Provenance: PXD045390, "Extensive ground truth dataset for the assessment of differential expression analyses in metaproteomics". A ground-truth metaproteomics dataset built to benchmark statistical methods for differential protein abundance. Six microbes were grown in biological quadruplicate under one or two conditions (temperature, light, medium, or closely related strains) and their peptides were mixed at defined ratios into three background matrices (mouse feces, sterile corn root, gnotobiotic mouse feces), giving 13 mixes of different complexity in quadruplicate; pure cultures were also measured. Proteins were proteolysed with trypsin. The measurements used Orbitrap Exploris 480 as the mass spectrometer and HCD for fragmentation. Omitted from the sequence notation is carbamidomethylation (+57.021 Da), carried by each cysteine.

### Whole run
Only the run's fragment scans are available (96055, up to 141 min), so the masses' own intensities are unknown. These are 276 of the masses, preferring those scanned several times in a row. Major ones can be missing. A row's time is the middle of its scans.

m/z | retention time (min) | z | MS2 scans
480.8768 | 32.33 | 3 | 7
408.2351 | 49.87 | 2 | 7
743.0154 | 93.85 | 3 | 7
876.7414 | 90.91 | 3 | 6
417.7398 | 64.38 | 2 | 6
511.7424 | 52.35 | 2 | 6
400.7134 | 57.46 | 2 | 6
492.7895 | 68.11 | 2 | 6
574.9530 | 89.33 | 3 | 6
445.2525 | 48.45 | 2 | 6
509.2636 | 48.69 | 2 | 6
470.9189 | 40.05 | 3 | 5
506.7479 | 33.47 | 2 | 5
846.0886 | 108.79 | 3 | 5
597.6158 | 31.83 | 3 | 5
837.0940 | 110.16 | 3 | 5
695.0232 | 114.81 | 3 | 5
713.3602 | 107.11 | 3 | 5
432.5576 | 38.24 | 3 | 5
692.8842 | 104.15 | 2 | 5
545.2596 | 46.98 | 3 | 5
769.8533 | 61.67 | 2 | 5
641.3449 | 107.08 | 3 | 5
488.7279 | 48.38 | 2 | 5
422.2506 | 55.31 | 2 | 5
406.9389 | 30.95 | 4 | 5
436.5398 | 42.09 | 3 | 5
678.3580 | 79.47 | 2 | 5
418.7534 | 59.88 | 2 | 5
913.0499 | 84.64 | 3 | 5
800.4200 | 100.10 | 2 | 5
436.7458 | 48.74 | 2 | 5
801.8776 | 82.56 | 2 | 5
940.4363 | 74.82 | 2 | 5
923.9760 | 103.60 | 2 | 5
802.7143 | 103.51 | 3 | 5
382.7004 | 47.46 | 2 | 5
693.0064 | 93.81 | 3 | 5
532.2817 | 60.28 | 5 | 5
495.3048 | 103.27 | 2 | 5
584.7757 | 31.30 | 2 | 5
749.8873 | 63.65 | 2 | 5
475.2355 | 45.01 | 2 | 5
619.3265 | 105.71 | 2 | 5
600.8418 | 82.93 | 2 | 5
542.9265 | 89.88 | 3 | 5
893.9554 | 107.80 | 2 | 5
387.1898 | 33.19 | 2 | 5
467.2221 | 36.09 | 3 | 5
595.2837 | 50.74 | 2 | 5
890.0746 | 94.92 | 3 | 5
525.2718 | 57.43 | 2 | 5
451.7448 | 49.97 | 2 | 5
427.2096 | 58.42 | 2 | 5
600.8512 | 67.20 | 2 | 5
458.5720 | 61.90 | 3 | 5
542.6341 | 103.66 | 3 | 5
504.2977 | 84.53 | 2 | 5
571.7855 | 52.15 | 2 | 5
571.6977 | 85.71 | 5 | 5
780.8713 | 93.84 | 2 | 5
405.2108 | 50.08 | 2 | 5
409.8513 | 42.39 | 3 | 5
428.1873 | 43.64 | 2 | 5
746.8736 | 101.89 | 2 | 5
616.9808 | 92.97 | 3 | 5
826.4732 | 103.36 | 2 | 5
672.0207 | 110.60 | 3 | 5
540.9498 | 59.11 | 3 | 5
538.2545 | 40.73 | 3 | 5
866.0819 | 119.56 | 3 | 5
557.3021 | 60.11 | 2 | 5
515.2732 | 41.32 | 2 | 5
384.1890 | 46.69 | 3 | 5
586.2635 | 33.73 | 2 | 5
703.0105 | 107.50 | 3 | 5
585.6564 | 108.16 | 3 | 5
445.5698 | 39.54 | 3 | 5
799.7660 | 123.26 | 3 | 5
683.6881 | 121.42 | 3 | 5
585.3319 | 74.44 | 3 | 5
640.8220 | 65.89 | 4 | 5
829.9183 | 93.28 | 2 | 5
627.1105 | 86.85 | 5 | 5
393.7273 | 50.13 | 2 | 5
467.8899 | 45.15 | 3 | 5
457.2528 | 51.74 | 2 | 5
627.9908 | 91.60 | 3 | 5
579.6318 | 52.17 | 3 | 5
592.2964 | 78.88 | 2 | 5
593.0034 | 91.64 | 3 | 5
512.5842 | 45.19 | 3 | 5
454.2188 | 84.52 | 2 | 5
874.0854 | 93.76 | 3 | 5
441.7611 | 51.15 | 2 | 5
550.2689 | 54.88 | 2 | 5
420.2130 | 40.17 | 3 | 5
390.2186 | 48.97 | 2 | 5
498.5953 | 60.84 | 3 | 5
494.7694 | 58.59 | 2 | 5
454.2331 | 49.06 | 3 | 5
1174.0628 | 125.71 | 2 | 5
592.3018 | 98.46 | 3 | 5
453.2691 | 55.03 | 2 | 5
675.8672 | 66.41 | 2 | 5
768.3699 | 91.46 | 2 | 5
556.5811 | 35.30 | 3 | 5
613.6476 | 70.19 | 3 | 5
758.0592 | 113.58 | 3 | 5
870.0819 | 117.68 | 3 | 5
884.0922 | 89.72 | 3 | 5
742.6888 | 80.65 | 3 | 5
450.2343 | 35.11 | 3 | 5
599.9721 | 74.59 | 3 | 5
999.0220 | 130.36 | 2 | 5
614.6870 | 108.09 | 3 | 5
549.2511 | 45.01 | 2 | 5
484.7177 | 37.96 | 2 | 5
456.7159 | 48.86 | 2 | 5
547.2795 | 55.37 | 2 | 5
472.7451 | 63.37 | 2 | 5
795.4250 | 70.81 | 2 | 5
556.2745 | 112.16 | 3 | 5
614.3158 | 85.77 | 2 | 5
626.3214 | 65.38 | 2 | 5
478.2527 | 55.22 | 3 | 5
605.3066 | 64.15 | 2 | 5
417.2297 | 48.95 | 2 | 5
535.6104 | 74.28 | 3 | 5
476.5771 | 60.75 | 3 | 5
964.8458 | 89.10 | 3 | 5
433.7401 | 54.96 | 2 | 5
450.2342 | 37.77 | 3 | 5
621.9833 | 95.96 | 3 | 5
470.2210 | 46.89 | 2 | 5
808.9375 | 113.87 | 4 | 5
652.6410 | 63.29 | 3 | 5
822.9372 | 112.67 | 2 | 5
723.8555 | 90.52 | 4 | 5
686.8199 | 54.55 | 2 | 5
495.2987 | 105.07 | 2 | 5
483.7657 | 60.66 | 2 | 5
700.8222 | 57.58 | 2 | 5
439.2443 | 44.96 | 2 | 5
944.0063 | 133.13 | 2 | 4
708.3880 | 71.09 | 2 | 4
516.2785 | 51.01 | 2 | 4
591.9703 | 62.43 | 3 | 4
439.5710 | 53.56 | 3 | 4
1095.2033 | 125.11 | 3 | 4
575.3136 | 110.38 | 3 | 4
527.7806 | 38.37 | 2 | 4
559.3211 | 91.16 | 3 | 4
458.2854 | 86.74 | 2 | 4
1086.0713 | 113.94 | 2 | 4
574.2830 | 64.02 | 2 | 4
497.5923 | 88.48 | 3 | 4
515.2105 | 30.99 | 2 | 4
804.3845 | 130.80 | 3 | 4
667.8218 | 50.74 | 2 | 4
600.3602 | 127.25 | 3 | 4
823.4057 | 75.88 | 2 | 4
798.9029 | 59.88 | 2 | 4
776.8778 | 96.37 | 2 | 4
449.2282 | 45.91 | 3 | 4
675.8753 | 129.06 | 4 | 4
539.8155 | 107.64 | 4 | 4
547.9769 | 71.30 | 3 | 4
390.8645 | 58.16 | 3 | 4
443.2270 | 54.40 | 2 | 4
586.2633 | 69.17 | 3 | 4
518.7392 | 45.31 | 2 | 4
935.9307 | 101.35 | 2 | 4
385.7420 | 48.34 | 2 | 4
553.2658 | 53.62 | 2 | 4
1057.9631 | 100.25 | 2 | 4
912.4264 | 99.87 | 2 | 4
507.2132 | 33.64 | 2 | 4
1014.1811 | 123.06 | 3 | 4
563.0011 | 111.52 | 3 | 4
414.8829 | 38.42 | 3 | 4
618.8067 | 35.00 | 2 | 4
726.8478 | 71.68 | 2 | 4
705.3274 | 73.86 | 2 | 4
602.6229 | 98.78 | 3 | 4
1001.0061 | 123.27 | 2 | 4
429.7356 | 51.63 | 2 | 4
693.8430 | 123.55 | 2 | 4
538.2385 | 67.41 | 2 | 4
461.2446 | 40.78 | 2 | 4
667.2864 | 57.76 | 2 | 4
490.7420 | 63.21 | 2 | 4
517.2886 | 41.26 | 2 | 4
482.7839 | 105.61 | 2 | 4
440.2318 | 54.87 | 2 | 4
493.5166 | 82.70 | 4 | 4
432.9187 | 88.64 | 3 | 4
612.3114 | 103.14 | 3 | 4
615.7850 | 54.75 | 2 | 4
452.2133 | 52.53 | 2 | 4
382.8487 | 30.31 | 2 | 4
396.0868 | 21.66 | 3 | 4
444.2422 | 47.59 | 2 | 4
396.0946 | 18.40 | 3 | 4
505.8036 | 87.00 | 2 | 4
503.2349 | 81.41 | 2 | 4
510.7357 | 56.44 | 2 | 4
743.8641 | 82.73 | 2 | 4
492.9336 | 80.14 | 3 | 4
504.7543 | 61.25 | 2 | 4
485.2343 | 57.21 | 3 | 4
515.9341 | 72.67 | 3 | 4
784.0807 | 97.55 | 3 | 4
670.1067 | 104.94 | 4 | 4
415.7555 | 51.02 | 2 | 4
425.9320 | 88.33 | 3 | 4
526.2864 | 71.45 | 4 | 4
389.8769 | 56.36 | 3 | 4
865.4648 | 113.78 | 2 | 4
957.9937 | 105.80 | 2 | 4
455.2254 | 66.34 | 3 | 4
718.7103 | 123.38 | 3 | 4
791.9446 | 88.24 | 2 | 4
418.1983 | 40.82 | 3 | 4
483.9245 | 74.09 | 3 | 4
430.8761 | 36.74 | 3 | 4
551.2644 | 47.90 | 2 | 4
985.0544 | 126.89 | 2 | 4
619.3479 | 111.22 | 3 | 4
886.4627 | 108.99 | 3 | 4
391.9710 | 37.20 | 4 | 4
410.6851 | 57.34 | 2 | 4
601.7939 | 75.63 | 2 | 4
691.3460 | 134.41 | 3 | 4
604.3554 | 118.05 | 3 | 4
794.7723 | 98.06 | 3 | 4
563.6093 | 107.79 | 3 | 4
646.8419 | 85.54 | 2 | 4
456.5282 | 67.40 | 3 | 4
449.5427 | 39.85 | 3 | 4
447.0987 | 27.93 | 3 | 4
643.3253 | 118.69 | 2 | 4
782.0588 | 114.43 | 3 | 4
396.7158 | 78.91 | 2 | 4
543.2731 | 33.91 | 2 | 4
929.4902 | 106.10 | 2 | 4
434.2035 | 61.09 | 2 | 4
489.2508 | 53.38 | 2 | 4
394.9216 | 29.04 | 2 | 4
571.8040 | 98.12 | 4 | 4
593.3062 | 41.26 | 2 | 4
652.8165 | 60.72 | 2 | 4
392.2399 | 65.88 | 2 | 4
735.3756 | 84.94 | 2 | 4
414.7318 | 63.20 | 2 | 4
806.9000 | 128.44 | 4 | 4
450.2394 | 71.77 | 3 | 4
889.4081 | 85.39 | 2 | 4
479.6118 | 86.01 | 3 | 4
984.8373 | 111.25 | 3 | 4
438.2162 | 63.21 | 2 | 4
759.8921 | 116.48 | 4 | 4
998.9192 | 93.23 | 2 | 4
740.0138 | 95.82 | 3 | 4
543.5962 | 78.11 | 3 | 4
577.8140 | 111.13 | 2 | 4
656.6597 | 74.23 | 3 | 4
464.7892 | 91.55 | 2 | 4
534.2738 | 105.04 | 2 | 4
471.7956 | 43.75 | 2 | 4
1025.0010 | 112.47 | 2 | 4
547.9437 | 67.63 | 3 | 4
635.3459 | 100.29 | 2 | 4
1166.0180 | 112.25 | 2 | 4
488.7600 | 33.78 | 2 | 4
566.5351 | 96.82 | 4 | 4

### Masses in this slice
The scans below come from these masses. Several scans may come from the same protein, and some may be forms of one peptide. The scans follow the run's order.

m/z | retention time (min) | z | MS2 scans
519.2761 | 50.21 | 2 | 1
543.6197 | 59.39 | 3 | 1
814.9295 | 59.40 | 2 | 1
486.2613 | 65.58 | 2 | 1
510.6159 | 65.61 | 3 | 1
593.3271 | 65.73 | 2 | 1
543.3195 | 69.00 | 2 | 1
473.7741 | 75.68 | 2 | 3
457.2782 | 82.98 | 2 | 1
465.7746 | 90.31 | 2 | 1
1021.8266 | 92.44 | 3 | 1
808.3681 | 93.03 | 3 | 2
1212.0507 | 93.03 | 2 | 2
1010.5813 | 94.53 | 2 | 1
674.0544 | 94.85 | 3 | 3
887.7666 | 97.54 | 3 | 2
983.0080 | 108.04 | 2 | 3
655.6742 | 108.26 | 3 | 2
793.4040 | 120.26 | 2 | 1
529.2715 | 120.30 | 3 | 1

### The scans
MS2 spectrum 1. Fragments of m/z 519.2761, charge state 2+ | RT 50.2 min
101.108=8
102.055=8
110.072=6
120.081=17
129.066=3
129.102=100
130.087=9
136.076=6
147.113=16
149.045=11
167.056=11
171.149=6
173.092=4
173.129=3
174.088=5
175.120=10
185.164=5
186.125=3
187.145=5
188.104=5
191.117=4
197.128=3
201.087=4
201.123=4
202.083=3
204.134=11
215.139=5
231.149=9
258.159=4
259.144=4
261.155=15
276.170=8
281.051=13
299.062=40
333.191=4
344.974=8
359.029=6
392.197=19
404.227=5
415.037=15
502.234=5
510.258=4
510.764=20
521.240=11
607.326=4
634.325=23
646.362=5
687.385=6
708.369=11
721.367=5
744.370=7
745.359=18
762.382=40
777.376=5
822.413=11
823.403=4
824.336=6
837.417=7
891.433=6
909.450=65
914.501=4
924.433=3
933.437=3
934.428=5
Leading candidate: KFQLEMGGK
Conf.: 99%
Source protein: Aldehyde dehydrogenase (RL3613, Q1MD75, Rhizobium johnstonii)
Fragment annotation: a1 at 101.108; immonium E at 102.055; immonium F at 120.081; y1-H2O at 129.102; y1-NH3 at 130.087; y1 at 147.113; y2-H2O at 186.125; y2 at 204.134; b2-H2O at 258.159; b2-NH3 at 259.144; y3 at 261.155; b2 at 276.170; y4 at 392.197; b3 at 404.227; QLEM internal at 502.234; p-NH3^2 at 510.764; y5 at 521.240; y6 at 634.325; b5 at 646.362; y7-H2O at 744.370; y7-NH3 at 745.359; y7 at 762.382; b8 at 891.433; y8 at 909.450

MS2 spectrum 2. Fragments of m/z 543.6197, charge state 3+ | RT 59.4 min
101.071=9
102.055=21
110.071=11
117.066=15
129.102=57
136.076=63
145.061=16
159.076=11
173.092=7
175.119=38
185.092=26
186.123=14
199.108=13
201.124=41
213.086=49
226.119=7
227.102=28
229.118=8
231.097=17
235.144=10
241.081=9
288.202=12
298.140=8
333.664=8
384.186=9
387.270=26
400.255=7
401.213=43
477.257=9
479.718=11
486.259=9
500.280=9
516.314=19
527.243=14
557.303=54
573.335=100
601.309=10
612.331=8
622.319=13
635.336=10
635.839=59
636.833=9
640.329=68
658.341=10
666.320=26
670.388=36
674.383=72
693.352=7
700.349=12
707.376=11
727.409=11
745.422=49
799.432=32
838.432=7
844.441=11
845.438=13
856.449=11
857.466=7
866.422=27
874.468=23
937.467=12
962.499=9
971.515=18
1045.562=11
Leading candidate: EEGKTLPEATGEVIR
Conf.: 99%
Source protein: Aldehyde dehydrogenase (RL3613, Q1MD75, Rhizobium johnstonii)
Fragment annotation: a1 at 102.055; TG internal at 159.076; AT internal at 173.092; y1 at 175.119; GK internal at 186.123; PE-CO internal at 199.108; EV-CO internal at 201.124; PE internal at 227.102; EV internal at 229.118; a2 at 231.097; b2-H2O at 241.081; y2 at 288.202; PEA internal at 298.140; y3 at 387.270; GKTL internal at 400.255; y9-H2O^2 at 477.257; y9^2 at 486.259; y4 at 516.314; b5-H2O at 527.243; y5 at 573.335; b6-H2O at 640.329; b6 at 658.341; y6 at 674.383; y7-H2O at 727.409; y7 at 745.422; y8-H2O at 856.449; b8-H2O at 866.422; y8 at 874.468; b9-H2O at 937.467; y9 at 971.515

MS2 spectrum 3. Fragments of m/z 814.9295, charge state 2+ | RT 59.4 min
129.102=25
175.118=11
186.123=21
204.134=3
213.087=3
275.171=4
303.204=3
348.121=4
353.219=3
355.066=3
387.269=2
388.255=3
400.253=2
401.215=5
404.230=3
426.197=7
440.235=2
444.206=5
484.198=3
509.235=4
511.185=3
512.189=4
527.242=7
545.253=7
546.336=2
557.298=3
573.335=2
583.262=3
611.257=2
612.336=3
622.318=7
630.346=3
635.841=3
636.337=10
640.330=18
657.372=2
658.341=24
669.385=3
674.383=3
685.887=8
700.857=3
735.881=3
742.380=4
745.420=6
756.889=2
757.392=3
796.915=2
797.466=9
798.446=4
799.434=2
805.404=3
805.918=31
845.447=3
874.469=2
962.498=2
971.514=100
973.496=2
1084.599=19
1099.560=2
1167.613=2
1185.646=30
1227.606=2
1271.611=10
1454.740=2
The same neutral mass as scan 2, in a different charge state and at about the same time. Recurring here: scan 2's b6, y1, y3, y5, y6, y7, y8 and y9.
Leading candidate: EEGKTLPEATGEVIR
Conf.: 99%
Source protein: Aldehyde dehydrogenase (RL3613, Q1MD75, Rhizobium johnstonii)
Fragment annotation: y1 at 175.118; GK internal at 186.123; y3 at 387.269; GKTL internal at 400.253; b4-H2O at 426.197; b4 at 444.206; b5-H2O at 527.242; b5 at 545.253; y5 at 573.335; a6 at 630.346; b6-H2O at 640.330; y12^2 at 657.372; b6 at 658.341; y6 at 674.383; y13^2 at 685.887; y7 at 745.420; p-H2O^2 at 805.918; y8 at 874.469; y9 at 971.514; y10 at 1084.599; y11 at 1185.646; b14 at 1454.740

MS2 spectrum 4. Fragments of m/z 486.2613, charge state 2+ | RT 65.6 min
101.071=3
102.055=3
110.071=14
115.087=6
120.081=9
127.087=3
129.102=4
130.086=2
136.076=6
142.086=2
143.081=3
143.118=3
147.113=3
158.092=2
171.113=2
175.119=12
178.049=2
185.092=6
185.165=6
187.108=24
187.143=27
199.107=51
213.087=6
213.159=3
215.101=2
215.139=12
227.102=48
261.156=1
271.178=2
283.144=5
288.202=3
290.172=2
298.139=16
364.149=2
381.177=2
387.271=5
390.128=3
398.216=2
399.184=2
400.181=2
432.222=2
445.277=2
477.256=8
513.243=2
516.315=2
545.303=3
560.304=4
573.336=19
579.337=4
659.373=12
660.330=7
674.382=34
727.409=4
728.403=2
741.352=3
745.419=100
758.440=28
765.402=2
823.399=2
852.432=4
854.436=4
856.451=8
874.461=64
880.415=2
Relative to scan 2, the neutral mass is about 657.33 Da lighter. Shared peaks include scan 2's y1, y2, y3, y4, y5, y6, y7 and y8.
Leading candidate: PEATGEVIR
Conf.: 99%
Source protein: Aldehyde dehydrogenase (RL3613, Q1MD75, Rhizobium johnstonii)
Fragment annotation: immonium E at 102.055; y1-NH3 at 158.092; y1 at 175.119; VI-CO internal at 185.165; a2 at 199.107; VI internal at 213.159; b2 at 227.102; y2-NH3 at 271.178; y2 at 288.202; b3 at 298.139; b4-H2O at 381.177; y3 at 387.271; b4 at 399.184; p-H2O^2 at 477.256; y4 at 516.315; y5 at 573.336; y6 at 674.382; y7-H2O at 727.409; y7 at 745.419; y8-H2O at 856.451; y8 at 874.461

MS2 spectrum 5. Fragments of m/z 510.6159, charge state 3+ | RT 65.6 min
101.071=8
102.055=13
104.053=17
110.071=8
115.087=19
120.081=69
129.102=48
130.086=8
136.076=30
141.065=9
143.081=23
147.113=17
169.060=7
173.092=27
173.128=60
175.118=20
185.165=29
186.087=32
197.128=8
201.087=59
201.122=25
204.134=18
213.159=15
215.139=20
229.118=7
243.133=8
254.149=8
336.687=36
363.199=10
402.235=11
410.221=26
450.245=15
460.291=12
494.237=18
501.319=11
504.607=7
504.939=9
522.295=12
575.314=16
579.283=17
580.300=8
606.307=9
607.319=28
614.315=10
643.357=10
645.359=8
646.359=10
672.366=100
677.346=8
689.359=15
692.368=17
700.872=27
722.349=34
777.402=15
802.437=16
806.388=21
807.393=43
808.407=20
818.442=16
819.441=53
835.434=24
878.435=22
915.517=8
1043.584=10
Leading candidate: KDELGALLAREEGK selected as M+1
Conf.: 90%
Source protein: Aldehyde dehydrogenase (RL3613, Q1MD75, Rhizobium johnstonii)
Fragment annotation: immonium E at 102.055; y1-H2O at 129.102; y1-NH3 at 130.086; y1 at 147.113; y2 at 204.134; p-NH3^3 at 504.607; p-NH3^3 iso1 at 504.939; y10^2 at 522.295; b6 at 614.315; y12^2 at 643.357; y6 at 689.359; y13^2 at 700.872; y7 at 802.437; y8 at 915.517; y10 at 1043.584

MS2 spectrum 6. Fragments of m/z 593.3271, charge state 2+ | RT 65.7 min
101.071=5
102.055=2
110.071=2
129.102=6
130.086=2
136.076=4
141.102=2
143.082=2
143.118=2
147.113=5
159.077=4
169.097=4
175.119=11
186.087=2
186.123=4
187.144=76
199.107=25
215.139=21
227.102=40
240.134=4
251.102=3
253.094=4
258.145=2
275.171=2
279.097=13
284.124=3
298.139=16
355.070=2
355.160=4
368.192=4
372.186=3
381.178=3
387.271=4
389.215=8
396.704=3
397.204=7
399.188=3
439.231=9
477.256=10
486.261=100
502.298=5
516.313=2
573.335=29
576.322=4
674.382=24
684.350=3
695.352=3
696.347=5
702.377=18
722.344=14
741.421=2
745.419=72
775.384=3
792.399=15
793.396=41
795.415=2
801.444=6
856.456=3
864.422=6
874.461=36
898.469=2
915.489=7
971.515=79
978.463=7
Relative to scan 4, this peptide measures about 214.13 Da heavier. Recurring here: that scan's y1, y3, y4, y5, y6, y7 and y8.
Leading candidate: TLPEATGEVIR
Conf.: 99%
Source protein: Aldehyde dehydrogenase (RL3613, Q1MD75, Rhizobium johnstonii)
Fragment annotation: immonium E at 102.055; TG internal at 159.077; y1 at 175.119; a2 at 187.144; PE-CO internal at 199.107; b2 at 215.139; PE internal at 227.102; PEA internal at 298.139; y3 at 387.271; PEAT internal at 399.188; y9-H2O^2 at 477.256; y9^2 at 486.261; y4 at 516.313; y5 at 573.335; y6 at 674.382; y7 at 745.419; y8-H2O at 856.456; y8 at 874.461; y9 at 971.515

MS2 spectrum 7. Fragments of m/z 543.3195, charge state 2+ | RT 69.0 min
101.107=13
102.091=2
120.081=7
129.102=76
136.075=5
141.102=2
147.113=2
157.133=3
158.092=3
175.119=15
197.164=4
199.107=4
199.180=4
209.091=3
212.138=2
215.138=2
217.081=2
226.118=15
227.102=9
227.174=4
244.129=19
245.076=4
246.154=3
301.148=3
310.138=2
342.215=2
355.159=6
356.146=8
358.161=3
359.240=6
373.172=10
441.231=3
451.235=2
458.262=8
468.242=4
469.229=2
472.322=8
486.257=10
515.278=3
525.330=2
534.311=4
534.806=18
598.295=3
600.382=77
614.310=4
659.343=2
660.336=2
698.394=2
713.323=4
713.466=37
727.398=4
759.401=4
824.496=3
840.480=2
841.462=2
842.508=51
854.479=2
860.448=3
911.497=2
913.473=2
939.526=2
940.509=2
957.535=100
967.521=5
Leading candidate: KDELGALLAR
Conf.: 99%
Source protein: Aldehyde dehydrogenase (RL3613, Q1MD75, Rhizobium johnstonii)
Fragment annotation: a1 at 101.107; y1-NH3 at 158.092; y1 at 175.119; LL-CO internal at 199.180; DE-CO internal at 217.081; b2-H2O at 226.118; b2-NH3 at 227.102; LL internal at 227.174; b2 at 244.129; DE internal at 245.076; y2 at 246.154; y3-NH3 at 342.215; b3-H2O at 355.159; b3-NH3 at 356.146; DEL internal at 358.161; y3 at 359.240; b3 at 373.172; a4 at 458.262; b4-H2O at 468.242; b4-NH3 at 469.229; y4 at 472.322; b4 at 486.257; p-H2O^2 at 534.311; p-NH3^2 at 534.806; y6 at 600.382; b6 at 614.310; y7 at 713.466; b7 at 727.398; y8-H2O at 824.496; b8 at 840.480; y8 at 842.508; y9-H2O at 939.526; y9-NH3 at 940.509; y9 at 957.535

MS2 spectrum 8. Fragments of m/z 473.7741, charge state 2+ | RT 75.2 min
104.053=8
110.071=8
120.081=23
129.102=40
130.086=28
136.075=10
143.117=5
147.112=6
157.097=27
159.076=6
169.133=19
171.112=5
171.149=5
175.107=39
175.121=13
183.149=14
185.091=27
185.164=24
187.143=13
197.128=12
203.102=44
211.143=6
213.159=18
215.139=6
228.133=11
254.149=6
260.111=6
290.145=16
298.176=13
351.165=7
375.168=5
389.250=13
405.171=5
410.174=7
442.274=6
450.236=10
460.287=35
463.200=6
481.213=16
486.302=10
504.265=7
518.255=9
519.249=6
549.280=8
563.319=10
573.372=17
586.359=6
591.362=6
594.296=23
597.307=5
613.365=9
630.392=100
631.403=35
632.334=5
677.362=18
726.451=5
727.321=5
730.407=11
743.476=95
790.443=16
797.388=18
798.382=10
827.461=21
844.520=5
Leading candidate: GVLNLVM(+15.99)GK
Conf.: 99%
Source protein: Aldehyde dehydrogenase (RL3613, Q1MD75, Rhizobium johnstonii)
Fragment annotation: immonium M at 104.053; a2 at 129.102; y1-NH3 at 130.086; y1 at 147.112; b2 at 157.097; y3 at 351.165; y4 at 450.236; y5 at 563.319; y6-CH4SO at 613.365; y6 at 677.362; y7-CH4SO at 726.451; y7 at 790.443
Further peaks fit a co-eluting peptide: TTLGLALTR, charge 2, m/z 473.29; its peaks: b2 at 203.102; y3 at 389.250; y4 at 460.287; y5 at 573.372; y6 at 630.392; y7 at 743.476; y8 at 844.520

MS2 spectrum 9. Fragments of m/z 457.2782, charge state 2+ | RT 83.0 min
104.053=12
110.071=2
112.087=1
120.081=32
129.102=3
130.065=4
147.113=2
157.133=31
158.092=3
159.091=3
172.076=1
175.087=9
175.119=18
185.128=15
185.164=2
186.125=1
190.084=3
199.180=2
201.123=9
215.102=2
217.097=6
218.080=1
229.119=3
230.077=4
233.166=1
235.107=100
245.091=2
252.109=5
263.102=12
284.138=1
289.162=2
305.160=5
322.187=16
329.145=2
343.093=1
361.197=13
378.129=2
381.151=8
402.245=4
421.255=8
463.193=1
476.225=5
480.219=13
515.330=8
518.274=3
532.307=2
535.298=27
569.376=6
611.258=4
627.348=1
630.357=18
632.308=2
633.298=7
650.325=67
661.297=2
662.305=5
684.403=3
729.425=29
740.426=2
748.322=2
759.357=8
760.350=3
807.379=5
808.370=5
Leading candidate: AIVDILNR
Conf.: 99%
Source protein: Aldehyde dehydrogenase (RL3613, Q1MD75, Rhizobium johnstonii)
Fragment annotation: immonium R-NH3 at 112.087; a2 at 157.133; y1-NH3 at 158.092; y1 at 175.119; b2 at 185.128; y2 at 289.162; y3 at 402.245; y4 at 515.330; y5 at 630.357; y6 at 729.425

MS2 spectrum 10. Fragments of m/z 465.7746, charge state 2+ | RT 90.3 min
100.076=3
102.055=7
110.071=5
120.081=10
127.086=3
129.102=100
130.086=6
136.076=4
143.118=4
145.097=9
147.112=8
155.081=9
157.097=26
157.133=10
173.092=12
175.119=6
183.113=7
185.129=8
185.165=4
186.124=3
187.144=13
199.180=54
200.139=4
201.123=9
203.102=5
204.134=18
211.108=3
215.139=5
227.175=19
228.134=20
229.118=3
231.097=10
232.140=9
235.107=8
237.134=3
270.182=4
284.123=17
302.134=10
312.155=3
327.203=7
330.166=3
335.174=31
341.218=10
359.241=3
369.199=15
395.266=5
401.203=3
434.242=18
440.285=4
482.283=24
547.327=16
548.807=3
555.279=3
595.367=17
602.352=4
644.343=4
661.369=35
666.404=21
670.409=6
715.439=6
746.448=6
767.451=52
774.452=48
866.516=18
Against scan 8, the neutral mass is about 16.00 Da lighter. Recurring here: scan 8's b2 and y1. Shifted by that mass: scan 8's y3 to 335.174, y4 to 434.242, y5 to 547.327, y6 to 661.369, y7 to 774.452.
Leading candidate: GVLNLVMGK
Conf.: 99%
Source protein: Aldehyde dehydrogenase (RL3613, Q1MD75, Rhizobium johnstonii)
Fragment annotation: a2 at 129.102; y1-NH3 at 130.086; y1 at 147.112; b2 at 157.097; y2-H2O at 186.124; y2 at 204.134; b3 at 270.182; VLN internal at 327.203; y3 at 335.174; LNL internal at 341.218; y4 at 434.242; VLNL internal at 440.285; y5 at 547.327; y6-NH3 at 644.343; y6 at 661.369; y7 at 774.452
Further peaks fit a co-eluting peptide: ILATEVTAILHGR, charge 3, m/z 465.28; its peaks: y1 at 175.119; b2 at 227.175; y2 at 232.140; y3 at 369.199; y4 at 482.283; y5 at 595.367; y6 at 666.404; y7 at 767.451; y8 at 866.516

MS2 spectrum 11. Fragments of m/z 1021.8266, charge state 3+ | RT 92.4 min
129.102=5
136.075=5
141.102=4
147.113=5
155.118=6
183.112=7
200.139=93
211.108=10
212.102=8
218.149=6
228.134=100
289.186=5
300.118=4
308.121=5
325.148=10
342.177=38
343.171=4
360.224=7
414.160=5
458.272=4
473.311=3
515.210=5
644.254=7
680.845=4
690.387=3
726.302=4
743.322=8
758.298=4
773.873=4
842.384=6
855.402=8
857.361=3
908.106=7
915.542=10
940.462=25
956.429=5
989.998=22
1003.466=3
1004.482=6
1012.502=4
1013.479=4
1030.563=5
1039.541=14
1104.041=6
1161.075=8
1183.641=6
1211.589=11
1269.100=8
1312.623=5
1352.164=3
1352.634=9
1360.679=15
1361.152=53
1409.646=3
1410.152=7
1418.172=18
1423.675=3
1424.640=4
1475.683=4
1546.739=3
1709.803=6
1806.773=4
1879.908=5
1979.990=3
Leading candidate: NINPSDTNEVVGLYADGSADDTRNAIAAAK selected as M+1
Conf.: 90%
Fragment annotation: y1-H2O at 129.102; immonium Y at 136.075; y1 at 147.113; a2 at 200.139; b2-NH3 at 211.108; NP internal at 212.102; y2 at 218.149; b2 at 228.134; y3 at 289.186; PSD internal at 300.118; b3-NH3 at 325.148; b3 at 342.177; y4 at 360.224; NPSD internal at 414.160; y9^2 at 458.272; y5 at 473.311; PSDTN internal at 515.210; PSDTNE internal at 644.254; y14^2 at 680.845; y16^2 at 773.873; y17^2 at 855.402; y9 at 915.542; y19^2 at 940.462; y20^2 at 989.998; y10 at 1030.563; y21^2 at 1039.541; y22^2 at 1104.041; y23^2 at 1161.075; y24^2 at 1211.589; y25^2 at 1269.100; y26^2 at 1312.623; y27-H2O^2 at 1352.164; y27-NH3^2 at 1352.634; y14 at 1360.679; y27^2 at 1361.152; y28-NH3^2 at 1409.646; y28-NH3^2 iso1 at 1410.152; y28^2 at 1418.172; y15 at 1475.683; y16 at 1546.739; y17 at 1709.803; y19 at 1879.908

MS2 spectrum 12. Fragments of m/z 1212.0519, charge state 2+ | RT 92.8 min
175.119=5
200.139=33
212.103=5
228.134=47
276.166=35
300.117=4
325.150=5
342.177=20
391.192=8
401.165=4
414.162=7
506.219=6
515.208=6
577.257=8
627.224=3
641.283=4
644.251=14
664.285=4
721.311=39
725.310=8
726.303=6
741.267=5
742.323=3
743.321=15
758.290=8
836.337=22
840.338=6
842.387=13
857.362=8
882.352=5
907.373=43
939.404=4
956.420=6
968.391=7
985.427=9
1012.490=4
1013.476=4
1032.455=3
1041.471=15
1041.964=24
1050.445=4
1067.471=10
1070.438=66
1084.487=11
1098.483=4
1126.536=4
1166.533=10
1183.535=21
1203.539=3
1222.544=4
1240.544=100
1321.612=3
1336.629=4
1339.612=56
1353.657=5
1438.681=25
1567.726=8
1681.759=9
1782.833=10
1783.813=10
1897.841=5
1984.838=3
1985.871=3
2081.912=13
Leading candidate: NINPSDTNEVVGLYADGSADDTR
Conf.: 99%
Source protein: Aldehyde dehydrogenase (RL3613, Q1MD75, Rhizobium johnstonii)
Fragment annotation: y1 at 175.119; a2 at 200.139; NP internal at 212.103; b2 at 228.134; y2 at 276.166; PSD internal at 300.117; b3-NH3 at 325.150; b3 at 342.177; y3 at 391.192; PSDT internal at 401.165; NPSD internal at 414.162; y4 at 506.219; PSDTN internal at 515.208; y5 at 577.257; b6 at 641.283; PSDTNE internal at 644.251; y6 at 664.285; y7 at 721.311; b7-NH3 at 725.310; y8 at 836.337; y9 at 907.373; b9-NH3 at 968.391; b9 at 985.427; y20-H2O^2 at 1032.455; y20^2 at 1041.471; y20^2 iso1 at 1041.964; b10-NH3 at 1067.471; y10 at 1070.438; b10 at 1084.487; y21^2 at 1098.483; b11-NH3 at 1166.533; y11 at 1183.535; p-NH3^2 at 1203.539; y12-H2O at 1222.544; y12 at 1240.544; y13-H2O at 1321.612; b13-NH3 at 1336.629; y13 at 1339.612; b13 at 1353.657; y14 at 1438.681; y15 at 1567.726; y16 at 1681.759; y17 at 1782.833; y18 at 1897.841; y20 at 2081.912

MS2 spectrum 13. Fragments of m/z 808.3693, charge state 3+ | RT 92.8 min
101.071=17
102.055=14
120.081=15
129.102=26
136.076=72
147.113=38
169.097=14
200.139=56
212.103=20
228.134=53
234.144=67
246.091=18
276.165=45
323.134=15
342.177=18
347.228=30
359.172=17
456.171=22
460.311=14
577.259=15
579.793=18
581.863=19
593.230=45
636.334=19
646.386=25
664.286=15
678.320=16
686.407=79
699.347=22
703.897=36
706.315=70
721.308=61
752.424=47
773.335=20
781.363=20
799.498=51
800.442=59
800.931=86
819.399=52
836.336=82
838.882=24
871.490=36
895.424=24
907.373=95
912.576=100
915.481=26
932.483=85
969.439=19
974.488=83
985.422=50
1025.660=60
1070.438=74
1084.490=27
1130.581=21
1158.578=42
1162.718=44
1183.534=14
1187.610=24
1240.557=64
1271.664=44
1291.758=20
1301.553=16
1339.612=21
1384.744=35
The same neutral mass as scan 12, at another charge and at about the same time. The peaks in common include that scan's y2, y5, y6, y7, y8, y9, y10 and y13.
Leading candidate: NINPSDTNEVVGLYADGSADDTR
Conf.: 99%
Source protein: Aldehyde dehydrogenase (RL3613, Q1MD75, Rhizobium johnstonii)
Fragment annotation: immonium E at 102.055; immonium Y at 136.076; a2 at 200.139; b2 at 228.134; y2 at 276.165; b3 at 342.177; y5 at 577.259; y6 at 664.286; y7 at 721.308; y8 at 836.336; y9 at 907.373; b9 at 985.422; y10 at 1070.438; b10 at 1084.490; y13 at 1339.612

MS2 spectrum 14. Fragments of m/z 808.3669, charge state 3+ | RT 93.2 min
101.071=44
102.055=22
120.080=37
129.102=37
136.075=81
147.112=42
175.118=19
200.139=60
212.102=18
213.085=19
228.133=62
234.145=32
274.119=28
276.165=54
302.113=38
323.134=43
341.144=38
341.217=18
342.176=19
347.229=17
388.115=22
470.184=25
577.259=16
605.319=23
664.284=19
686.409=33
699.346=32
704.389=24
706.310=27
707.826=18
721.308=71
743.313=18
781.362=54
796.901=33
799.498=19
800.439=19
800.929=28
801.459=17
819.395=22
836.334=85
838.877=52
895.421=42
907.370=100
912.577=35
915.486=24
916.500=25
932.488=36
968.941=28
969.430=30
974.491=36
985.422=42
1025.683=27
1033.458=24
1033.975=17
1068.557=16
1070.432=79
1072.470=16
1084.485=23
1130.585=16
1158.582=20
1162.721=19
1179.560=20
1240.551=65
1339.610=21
Same precursor as scan 13 and at about the same time. Shared peaks include that scan's y2, y5, y6, y7, y8, y9, y10 and y13.
Leading candidate: NINPSDTNEVVGLYADGSADDTR
Conf.: 99%
Source protein: Aldehyde dehydrogenase (RL3613, Q1MD75, Rhizobium johnstonii)
Fragment annotation: immonium E at 102.055; immonium Y at 136.075; y1 at 175.118; a2 at 200.139; b2 at 228.133; y2 at 276.165; b3 at 342.176; y5 at 577.259; y6 at 664.284; y7 at 721.308; y8 at 836.334; y9 at 907.370; b9 at 985.422; y10 at 1070.432; b10 at 1084.485; y12 at 1240.551; y13 at 1339.610

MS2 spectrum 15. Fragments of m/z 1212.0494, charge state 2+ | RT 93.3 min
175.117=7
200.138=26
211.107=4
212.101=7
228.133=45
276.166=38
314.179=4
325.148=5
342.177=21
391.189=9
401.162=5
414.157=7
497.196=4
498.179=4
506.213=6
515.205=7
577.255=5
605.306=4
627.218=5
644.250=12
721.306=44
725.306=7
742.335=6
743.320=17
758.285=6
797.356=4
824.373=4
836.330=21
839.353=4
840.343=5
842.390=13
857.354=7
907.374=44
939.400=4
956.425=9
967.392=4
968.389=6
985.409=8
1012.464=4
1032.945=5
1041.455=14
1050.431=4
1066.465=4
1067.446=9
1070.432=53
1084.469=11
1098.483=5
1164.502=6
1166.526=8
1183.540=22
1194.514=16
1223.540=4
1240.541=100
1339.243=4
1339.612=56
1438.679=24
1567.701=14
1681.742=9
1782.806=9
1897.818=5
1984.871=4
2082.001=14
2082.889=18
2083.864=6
Same neutral mass as scan 13, in a different charge state and at about the same time. Recurring here: scan 13's b10, y2, y5, y7, y8, y9, y10 and y13.
Leading candidate: NINPSDTNEVVGLYADGSADDTR
Conf.: 99%
Source protein: Aldehyde dehydrogenase (RL3613, Q1MD75, Rhizobium johnstonii)
Fragment annotation: y1 at 175.117; a2 at 200.138; b2-NH3 at 211.107; NP internal at 212.101; b2 at 228.133; y2 at 276.166; a3 at 314.179; b3-NH3 at 325.148; b3 at 342.177; y3 at 391.189; PSDT internal at 401.162; NPSD internal at 414.157; y4 at 506.213; PSDTN internal at 515.205; y5 at 577.255; PSDTNE internal at 644.250; y7 at 721.306; b7-NH3 at 725.306; b7 at 742.335; y8 at 836.330; b8-NH3 at 839.353; y9 at 907.374; b9-H2O at 967.392; b9-NH3 at 968.389; b9 at 985.409; y20-NH3^2 at 1032.945; y20^2 at 1041.455; b10-H2O at 1066.465; b10-NH3 at 1067.446; y10 at 1070.432; b10 at 1084.469; y21^2 at 1098.483; b11-NH3 at 1166.526; b11 at 1183.540; b12-NH3 at 1223.540; y12 at 1240.541; y13 at 1339.612; y14 at 1438.679; y15 at 1567.701; y16 at 1681.742; y17 at 1782.806; y18 at 1897.818; y19 at 1984.871

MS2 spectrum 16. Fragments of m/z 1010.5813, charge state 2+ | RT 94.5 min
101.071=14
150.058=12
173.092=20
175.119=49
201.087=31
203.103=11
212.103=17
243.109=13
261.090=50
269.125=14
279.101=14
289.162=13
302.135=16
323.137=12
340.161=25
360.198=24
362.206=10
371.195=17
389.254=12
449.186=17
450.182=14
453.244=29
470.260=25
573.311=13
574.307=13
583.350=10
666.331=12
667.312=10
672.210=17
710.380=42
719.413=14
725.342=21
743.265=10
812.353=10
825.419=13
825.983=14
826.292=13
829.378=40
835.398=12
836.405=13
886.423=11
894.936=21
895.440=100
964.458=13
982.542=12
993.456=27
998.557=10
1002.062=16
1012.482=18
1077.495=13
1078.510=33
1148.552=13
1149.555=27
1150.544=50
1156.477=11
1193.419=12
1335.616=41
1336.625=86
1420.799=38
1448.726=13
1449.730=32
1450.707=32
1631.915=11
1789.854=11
Leading candidate: LAGEVIPSVRPNIGVEITR
Conf.: 45%
Alternatives: LAGEVLPSVRPNIGVEITR (45%)
Source protein: Aldehyde dehydrogenase (RL3613, Q1MD75, Rhizobium johnstonii)
Fragment annotation, assuming the first: y1 at 175.119; b4 at 371.195; y3 at 389.254; b5 at 470.260; b6 at 583.350; y13^2 at 719.413; y9 at 998.557; p-NH3^2 at 1002.062; y13-NH3 at 1420.799; b16 at 1631.915

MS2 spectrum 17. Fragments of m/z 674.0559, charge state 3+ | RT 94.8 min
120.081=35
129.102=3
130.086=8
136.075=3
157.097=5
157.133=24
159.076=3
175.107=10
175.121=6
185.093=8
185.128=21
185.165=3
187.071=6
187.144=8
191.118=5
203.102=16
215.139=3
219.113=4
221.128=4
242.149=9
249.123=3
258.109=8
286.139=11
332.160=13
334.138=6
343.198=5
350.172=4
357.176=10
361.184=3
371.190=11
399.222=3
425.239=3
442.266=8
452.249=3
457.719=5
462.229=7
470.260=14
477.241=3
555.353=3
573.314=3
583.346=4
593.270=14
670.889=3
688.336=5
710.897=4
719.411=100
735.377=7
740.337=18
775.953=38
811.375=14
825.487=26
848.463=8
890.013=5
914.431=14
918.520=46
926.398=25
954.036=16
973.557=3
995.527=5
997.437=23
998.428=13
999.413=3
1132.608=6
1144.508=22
Leading candidate: LAGEVIPSVRPNIGVEITR
Conf.: 45%
Alternatives: LAGEVLPSVRPNIGVEITR (45%)
Source protein: Aldehyde dehydrogenase (RL3613, Q1MD75, Rhizobium johnstonii)
Fragment annotation, assuming the first: GV-CO internal at 129.102; GV internal at 157.097; a2 at 157.133; GE-CO internal at 159.076; y1 at 175.121; PS internal at 185.093; b2 at 185.128; GE internal at 187.071; IT-CO internal at 187.144; IT internal at 215.139; b3 at 242.149; AGE internal at 258.109; GEV internal at 286.139; a4 at 343.198; AGEV internal at 357.176; b4 at 371.190; GEVI internal at 399.222; a5 at 442.266; b5-H2O at 452.249; b5 at 470.260; a6 at 555.353; b6 at 583.346; y12^2 at 670.889; y13-NH3^2 at 710.897; y13^2 at 719.411; y14^2 at 775.953; y15^2 at 825.487; y16^2 at 890.013; y17^2 at 918.520; y18^2 at 954.036
Further peaks fit a co-eluting peptide: TTFADAFMTADR, charge 2, m/z 673.81; its peaks: b2 at 203.102; b3 at 350.172; y3 at 361.184; y4 at 462.229; y5 at 593.270; y6 at 740.337; y7 at 811.375; y8 at 926.398; y9 at 997.437; y10 at 1144.508

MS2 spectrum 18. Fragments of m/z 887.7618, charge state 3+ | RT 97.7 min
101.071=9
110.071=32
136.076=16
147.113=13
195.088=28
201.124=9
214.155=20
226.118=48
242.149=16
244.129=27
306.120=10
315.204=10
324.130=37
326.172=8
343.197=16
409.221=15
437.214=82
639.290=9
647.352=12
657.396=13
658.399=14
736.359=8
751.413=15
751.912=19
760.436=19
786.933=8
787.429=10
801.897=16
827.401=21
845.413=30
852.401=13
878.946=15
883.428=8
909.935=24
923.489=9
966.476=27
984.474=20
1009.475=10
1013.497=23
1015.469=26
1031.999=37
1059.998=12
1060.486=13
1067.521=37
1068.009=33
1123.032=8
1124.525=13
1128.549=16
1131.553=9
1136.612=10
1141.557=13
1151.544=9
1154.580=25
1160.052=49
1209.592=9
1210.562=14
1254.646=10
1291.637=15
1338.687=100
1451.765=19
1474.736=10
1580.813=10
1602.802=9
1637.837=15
Leading candidate: GSVVGQAMLESPDVHGITFTGSTGTGR
Conf.: 90%
Source protein: Aldehyde dehydrogenase (RL3613, Q1MD75, Rhizobium johnstonii)
Fragment annotation: immonium Q at 101.071; immonium H at 110.071; b3-H2O at 226.118; b3 at 244.129; a4 at 315.204; b4 at 343.197; HGIT internal at 409.221; y8 at 736.359; y16^2 at 801.897; y17^2 at 845.413; y9 at 883.428; y18^2 at 909.935; y19^2 at 966.476; y10 at 984.474; y20^2 at 1031.999; y21^2 at 1067.521; y22-NH3^2 at 1123.032; y22^2 at 1131.553; y23-NH3^2 at 1151.544; y12 at 1154.580; y23^2 at 1160.052; y24^2 at 1209.592; y13 at 1291.637; y16 at 1602.802

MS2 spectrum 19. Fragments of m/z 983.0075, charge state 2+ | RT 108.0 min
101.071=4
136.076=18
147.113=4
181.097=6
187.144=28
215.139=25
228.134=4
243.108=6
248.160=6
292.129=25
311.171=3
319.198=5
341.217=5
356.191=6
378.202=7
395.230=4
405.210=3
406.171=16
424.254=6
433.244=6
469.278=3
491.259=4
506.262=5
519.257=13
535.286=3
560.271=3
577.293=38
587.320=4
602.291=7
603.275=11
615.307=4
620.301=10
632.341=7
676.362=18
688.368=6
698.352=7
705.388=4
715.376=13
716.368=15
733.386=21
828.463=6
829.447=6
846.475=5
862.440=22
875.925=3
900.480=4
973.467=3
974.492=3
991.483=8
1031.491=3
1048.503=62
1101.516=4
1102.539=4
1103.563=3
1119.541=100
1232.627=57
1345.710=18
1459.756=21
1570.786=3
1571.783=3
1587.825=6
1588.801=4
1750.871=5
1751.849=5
Leading candidate: TIYQNLIAGEWVGSNATK
Conf.: 99%
Source protein: Aldehyde dehydrogenase (RL3613, Q1MD75, Rhizobium johnstonii)
Fragment annotation: immonium Q at 101.071; immonium Y at 136.076; y1 at 147.113; a2 at 187.144; b2 at 215.139; NL internal at 228.134; QN internal at 243.108; y2 at 248.160; YQ internal at 292.129; y3 at 319.198; NLI internal at 341.217; QNL internal at 356.191; b3 at 378.202; IYQ internal at 405.210; YQN internal at 406.171; y4 at 433.244; QNLI internal at 469.278; b4 at 506.262; IYQN internal at 519.257; y11^2 at 560.271; y6 at 577.293; b5-H2O at 602.291; b5-NH3 at 603.275; b5 at 620.301; y7 at 676.362; a6 at 705.388; b6-H2O at 715.376; b6-NH3 at 716.368; b6 at 733.386; b7-H2O at 828.463; b7-NH3 at 829.447; b7 at 846.475; y8 at 862.440; b8-NH3 at 900.480; y9-H2O at 973.467; p-NH3^2 at 974.492; y9 at 991.483; y10 at 1048.503; b10 at 1103.563; y11 at 1119.541; y12 at 1232.627; y13 at 1345.710; y14 at 1459.756; y15-NH3 at 1570.786; y15-NH3 iso1 at 1571.783; y15 at 1587.825; y16 at 1750.871

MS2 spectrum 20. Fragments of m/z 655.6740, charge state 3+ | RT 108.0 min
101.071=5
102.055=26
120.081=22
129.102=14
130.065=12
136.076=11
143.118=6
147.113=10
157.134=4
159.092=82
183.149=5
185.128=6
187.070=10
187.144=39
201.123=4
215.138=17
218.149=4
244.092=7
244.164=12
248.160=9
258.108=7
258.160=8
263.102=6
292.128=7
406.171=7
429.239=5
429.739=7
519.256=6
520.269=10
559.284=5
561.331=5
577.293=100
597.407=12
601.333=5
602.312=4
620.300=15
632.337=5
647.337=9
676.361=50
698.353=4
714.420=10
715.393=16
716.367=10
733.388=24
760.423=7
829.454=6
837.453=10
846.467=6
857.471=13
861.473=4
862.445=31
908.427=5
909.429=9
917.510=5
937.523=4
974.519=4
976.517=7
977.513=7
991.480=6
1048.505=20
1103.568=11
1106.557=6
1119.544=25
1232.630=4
The same neutral mass as scan 19, in a different charge state and at about the same time. Shared peaks include that scan's y2, y6, y7, y8, y9, y10, y11 and y12.
Leading candidate: TIYQNLIAGEWVGSNATK
Conf.: 99%
Source protein: Aldehyde dehydrogenase (RL3613, Q1MD75, Rhizobium johnstonii)
Fragment annotation: immonium Q at 101.071; immonium E at 102.055; y1-H2O at 129.102; immonium Y at 136.076; y1 at 147.113; IA-CO internal at 157.134; immonium W at 159.092; IA internal at 185.128; GE internal at 187.070; a2 at 187.144; b2 at 215.138; y2 at 248.160; AGE internal at 258.108; YQ internal at 292.128; YQN internal at 406.171; IYQN internal at 519.256; y5 at 520.269; y6-H2O at 559.284; y6 at 577.293; b5 at 620.300; y7 at 676.361; b6-NH3 at 716.367; b6 at 733.388; b7-NH3 at 829.454; b7 at 846.467; y8 at 862.445; b8 at 917.510; b9 at 974.519; y9 at 991.480; y10 at 1048.505; b10 at 1103.568; y11 at 1119.544; y12 at 1232.630

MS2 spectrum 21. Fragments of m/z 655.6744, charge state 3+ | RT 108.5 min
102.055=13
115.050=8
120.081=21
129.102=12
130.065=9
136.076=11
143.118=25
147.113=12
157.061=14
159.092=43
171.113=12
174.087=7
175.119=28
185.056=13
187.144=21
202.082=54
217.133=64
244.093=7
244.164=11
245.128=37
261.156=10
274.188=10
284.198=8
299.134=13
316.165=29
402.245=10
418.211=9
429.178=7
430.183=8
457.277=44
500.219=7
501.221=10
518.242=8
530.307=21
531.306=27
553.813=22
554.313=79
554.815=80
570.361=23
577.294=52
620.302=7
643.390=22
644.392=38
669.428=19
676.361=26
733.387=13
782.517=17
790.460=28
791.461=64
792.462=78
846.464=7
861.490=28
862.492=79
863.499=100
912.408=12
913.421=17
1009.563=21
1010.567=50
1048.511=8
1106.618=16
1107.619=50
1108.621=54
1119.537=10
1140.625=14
The same neutral mass as scan 19, at another charge and at about the same time. Shared peaks include scan 19's b5, b6, b7, y1, y6, y7, y10 and y11.
Leading candidate: TIYQNLIAGEWVGSNATK
Conf.: 90%
Source protein: Aldehyde dehydrogenase (RL3613, Q1MD75, Rhizobium johnstonii)
Fragment annotation: immonium E at 102.055; y1-H2O at 129.102; immonium Y at 136.076; y1 at 147.113; immonium W at 159.092; a2 at 187.144; y6 at 577.294; b5 at 620.302; y7 at 676.361; b6 at 733.387; b7 at 846.464; y10 at 1048.511; y11 at 1119.537

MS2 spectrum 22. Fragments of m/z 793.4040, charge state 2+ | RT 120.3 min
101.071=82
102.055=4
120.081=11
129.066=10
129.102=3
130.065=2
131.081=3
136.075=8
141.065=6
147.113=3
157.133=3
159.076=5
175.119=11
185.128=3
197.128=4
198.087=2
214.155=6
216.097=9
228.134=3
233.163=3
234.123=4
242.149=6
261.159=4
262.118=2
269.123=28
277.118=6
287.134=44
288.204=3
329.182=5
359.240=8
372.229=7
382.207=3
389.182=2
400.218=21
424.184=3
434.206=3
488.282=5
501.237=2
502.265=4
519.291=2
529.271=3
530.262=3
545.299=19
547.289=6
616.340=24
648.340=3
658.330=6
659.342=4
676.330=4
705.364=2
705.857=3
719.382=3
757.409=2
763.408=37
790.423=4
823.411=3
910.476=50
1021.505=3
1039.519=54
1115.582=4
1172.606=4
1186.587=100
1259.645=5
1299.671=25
Leading candidate: ASQIFEFFAGEALR
Conf.: 99%
Source protein: Aldehyde dehydrogenase (RL3613, Q1MD75, Rhizobium johnstonii)
Fragment annotation: immonium Q at 101.071; immonium E at 102.055; immonium F at 120.081; AG internal at 129.066; a2 at 131.081; b2-H2O at 141.065; AL-CO internal at 157.133; b2 at 159.076; y1 at 175.119; AL internal at 185.128; SQ-H2O internal at 198.087; QI-CO internal at 214.155; SQ internal at 216.097; IF-CO internal at 233.163; QI internal at 242.149; IF internal at 261.159; b3-H2O at 269.123; FE internal at 277.118; b3 at 287.134; y2 at 288.204; SQI internal at 329.182; y3 at 359.240; y7^2 at 382.207; b4 at 400.218; FEF internal at 424.184; y4 at 488.282; a5 at 519.291; b5-H2O at 529.271; b5-NH3 at 530.262; y5 at 545.299; b5 at 547.289; y6 at 616.340; b6 at 676.330; y12-H2O^2 at 705.364; y12-NH3^2 at 705.857; y7 at 763.408; y8 at 910.476; y9-H2O at 1021.505; y9 at 1039.519; y10 at 1186.587; y11 at 1299.671

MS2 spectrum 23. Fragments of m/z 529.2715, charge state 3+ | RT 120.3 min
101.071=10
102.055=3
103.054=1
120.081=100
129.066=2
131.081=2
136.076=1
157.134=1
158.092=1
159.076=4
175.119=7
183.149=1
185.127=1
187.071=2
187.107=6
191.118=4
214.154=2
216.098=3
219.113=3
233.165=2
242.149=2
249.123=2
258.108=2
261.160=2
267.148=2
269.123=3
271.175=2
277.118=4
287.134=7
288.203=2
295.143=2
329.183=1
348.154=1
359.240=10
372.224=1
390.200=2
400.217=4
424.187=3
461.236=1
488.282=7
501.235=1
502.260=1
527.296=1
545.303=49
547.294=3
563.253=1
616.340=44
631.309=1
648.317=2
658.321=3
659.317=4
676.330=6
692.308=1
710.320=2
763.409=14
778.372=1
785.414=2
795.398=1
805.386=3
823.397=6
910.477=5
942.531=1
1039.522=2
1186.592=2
The same neutral mass as scan 22, in a different charge state and at about the same time. Shared peaks include scan 22's y3, y4, y5, y6, y7, y8, y9 and y10.
Leading candidate: ASQIFEFFAGEALR
Conf.: 99%
Source protein: Aldehyde dehydrogenase (RL3613, Q1MD75, Rhizobium johnstonii)
Fragment annotation: immonium Q at 101.071; immonium E at 102.055; immonium F at 120.081; AG internal at 129.066; a2 at 131.081; AL-CO internal at 157.134; y1-NH3 at 158.092; b2 at 159.076; y1 at 175.119; AL internal at 185.127; GE internal at 187.071; FA-CO internal at 191.118; QI-CO internal at 214.154; SQ internal at 216.098; FA internal at 219.113; IF-CO internal at 233.165; QI internal at 242.149; FE-CO internal at 249.123; AGE internal at 258.108; IF internal at 261.160; FF-CO internal at 267.148; b3-H2O at 269.123; y2-NH3 at 271.175; FE internal at 277.118; b3 at 287.134; y2 at 288.203; FF internal at 295.143; SQI internal at 329.183; y3 at 359.240; a4 at 372.224; IFE internal at 390.200; b4 at 400.217; FEF internal at 424.187; y4 at 488.282; y5-H2O at 527.296; y5 at 545.303; y6 at 616.340; b6-H2O at 658.321; b6 at 676.330; y7 at 763.409; a7 at 795.398; b7-H2O at 805.386; b7 at 823.397; y8 at 910.477; y9 at 1039.522; y10 at 1186.592

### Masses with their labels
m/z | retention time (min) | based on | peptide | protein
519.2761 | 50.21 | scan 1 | KFQLEMGGK | Aldehyde dehydrogenase (Q1MD75)
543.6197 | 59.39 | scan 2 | EEGKTLPEATGEVIR | Aldehyde dehydrogenase (Q1MD75)
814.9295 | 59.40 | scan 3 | EEGKTLPEATGEVIR | Aldehyde dehydrogenase (Q1MD75)
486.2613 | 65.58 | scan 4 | PEATGEVIR | Aldehyde dehydrogenase (Q1MD75)
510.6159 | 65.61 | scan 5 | KDELGALLAREEGK selected as M+1 | Aldehyde dehydrogenase (Q1MD75)
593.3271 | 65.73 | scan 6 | TLPEATGEVIR | Aldehyde dehydrogenase (Q1MD75)
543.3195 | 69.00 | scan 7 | KDELGALLAR | Aldehyde dehydrogenase (Q1MD75)
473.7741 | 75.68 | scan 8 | GVLNLVM(+15.99)GK | Aldehyde dehydrogenase (Q1MD75)
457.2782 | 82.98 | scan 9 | AIVDILNR | Aldehyde dehydrogenase (Q1MD75)
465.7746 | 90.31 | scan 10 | GVLNLVMGK | Aldehyde dehydrogenase (Q1MD75)
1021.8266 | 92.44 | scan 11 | NINPSDTNEVVGLYADGSADDTRNAIAAAK selected as M+1 | -
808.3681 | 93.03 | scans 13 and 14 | NINPSDTNEVVGLYADGSADDTR | Aldehyde dehydrogenase (Q1MD75)
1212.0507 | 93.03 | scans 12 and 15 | NINPSDTNEVVGLYADGSADDTR | Aldehyde dehydrogenase (Q1MD75)
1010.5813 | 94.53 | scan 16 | LAGEVIPSVRPNIGVEITR (I or L uncertain) | Aldehyde dehydrogenase (Q1MD75)
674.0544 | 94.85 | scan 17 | LAGEVIPSVRPNIGVEITR (I or L uncertain) | Aldehyde dehydrogenase (Q1MD75)
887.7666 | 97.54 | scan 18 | GSVVGQAMLESPDVHGITFTGSTGTGR | Aldehyde dehydrogenase (Q1MD75)
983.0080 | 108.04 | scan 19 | TIYQNLIAGEWVGSNATK | Aldehyde dehydrogenase (Q1MD75)
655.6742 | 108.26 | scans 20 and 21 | TIYQNLIAGEWVGSNATK | Aldehyde dehydrogenase (Q1MD75)
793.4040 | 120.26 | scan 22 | ASQIFEFFAGEALR | Aldehyde dehydrogenase (Q1MD75)
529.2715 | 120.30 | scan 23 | ASQIFEFFAGEALR | Aldehyde dehydrogenase (Q1MD75)

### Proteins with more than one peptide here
- Scans 1, 2, 3, 4, 5, 6, 7, 8, 9, 10, 12, 13, 14, 15, 16, 17, 18, 19, 20, 21, 22 and 23: 13 peptides of Aldehyde dehydrogenase (RL3613, Q1MD75, Rhizobium johnstonii). These scans cover residues 2-42, 78-135, 182-189, 195-230 and 242-250 of its 477 residues.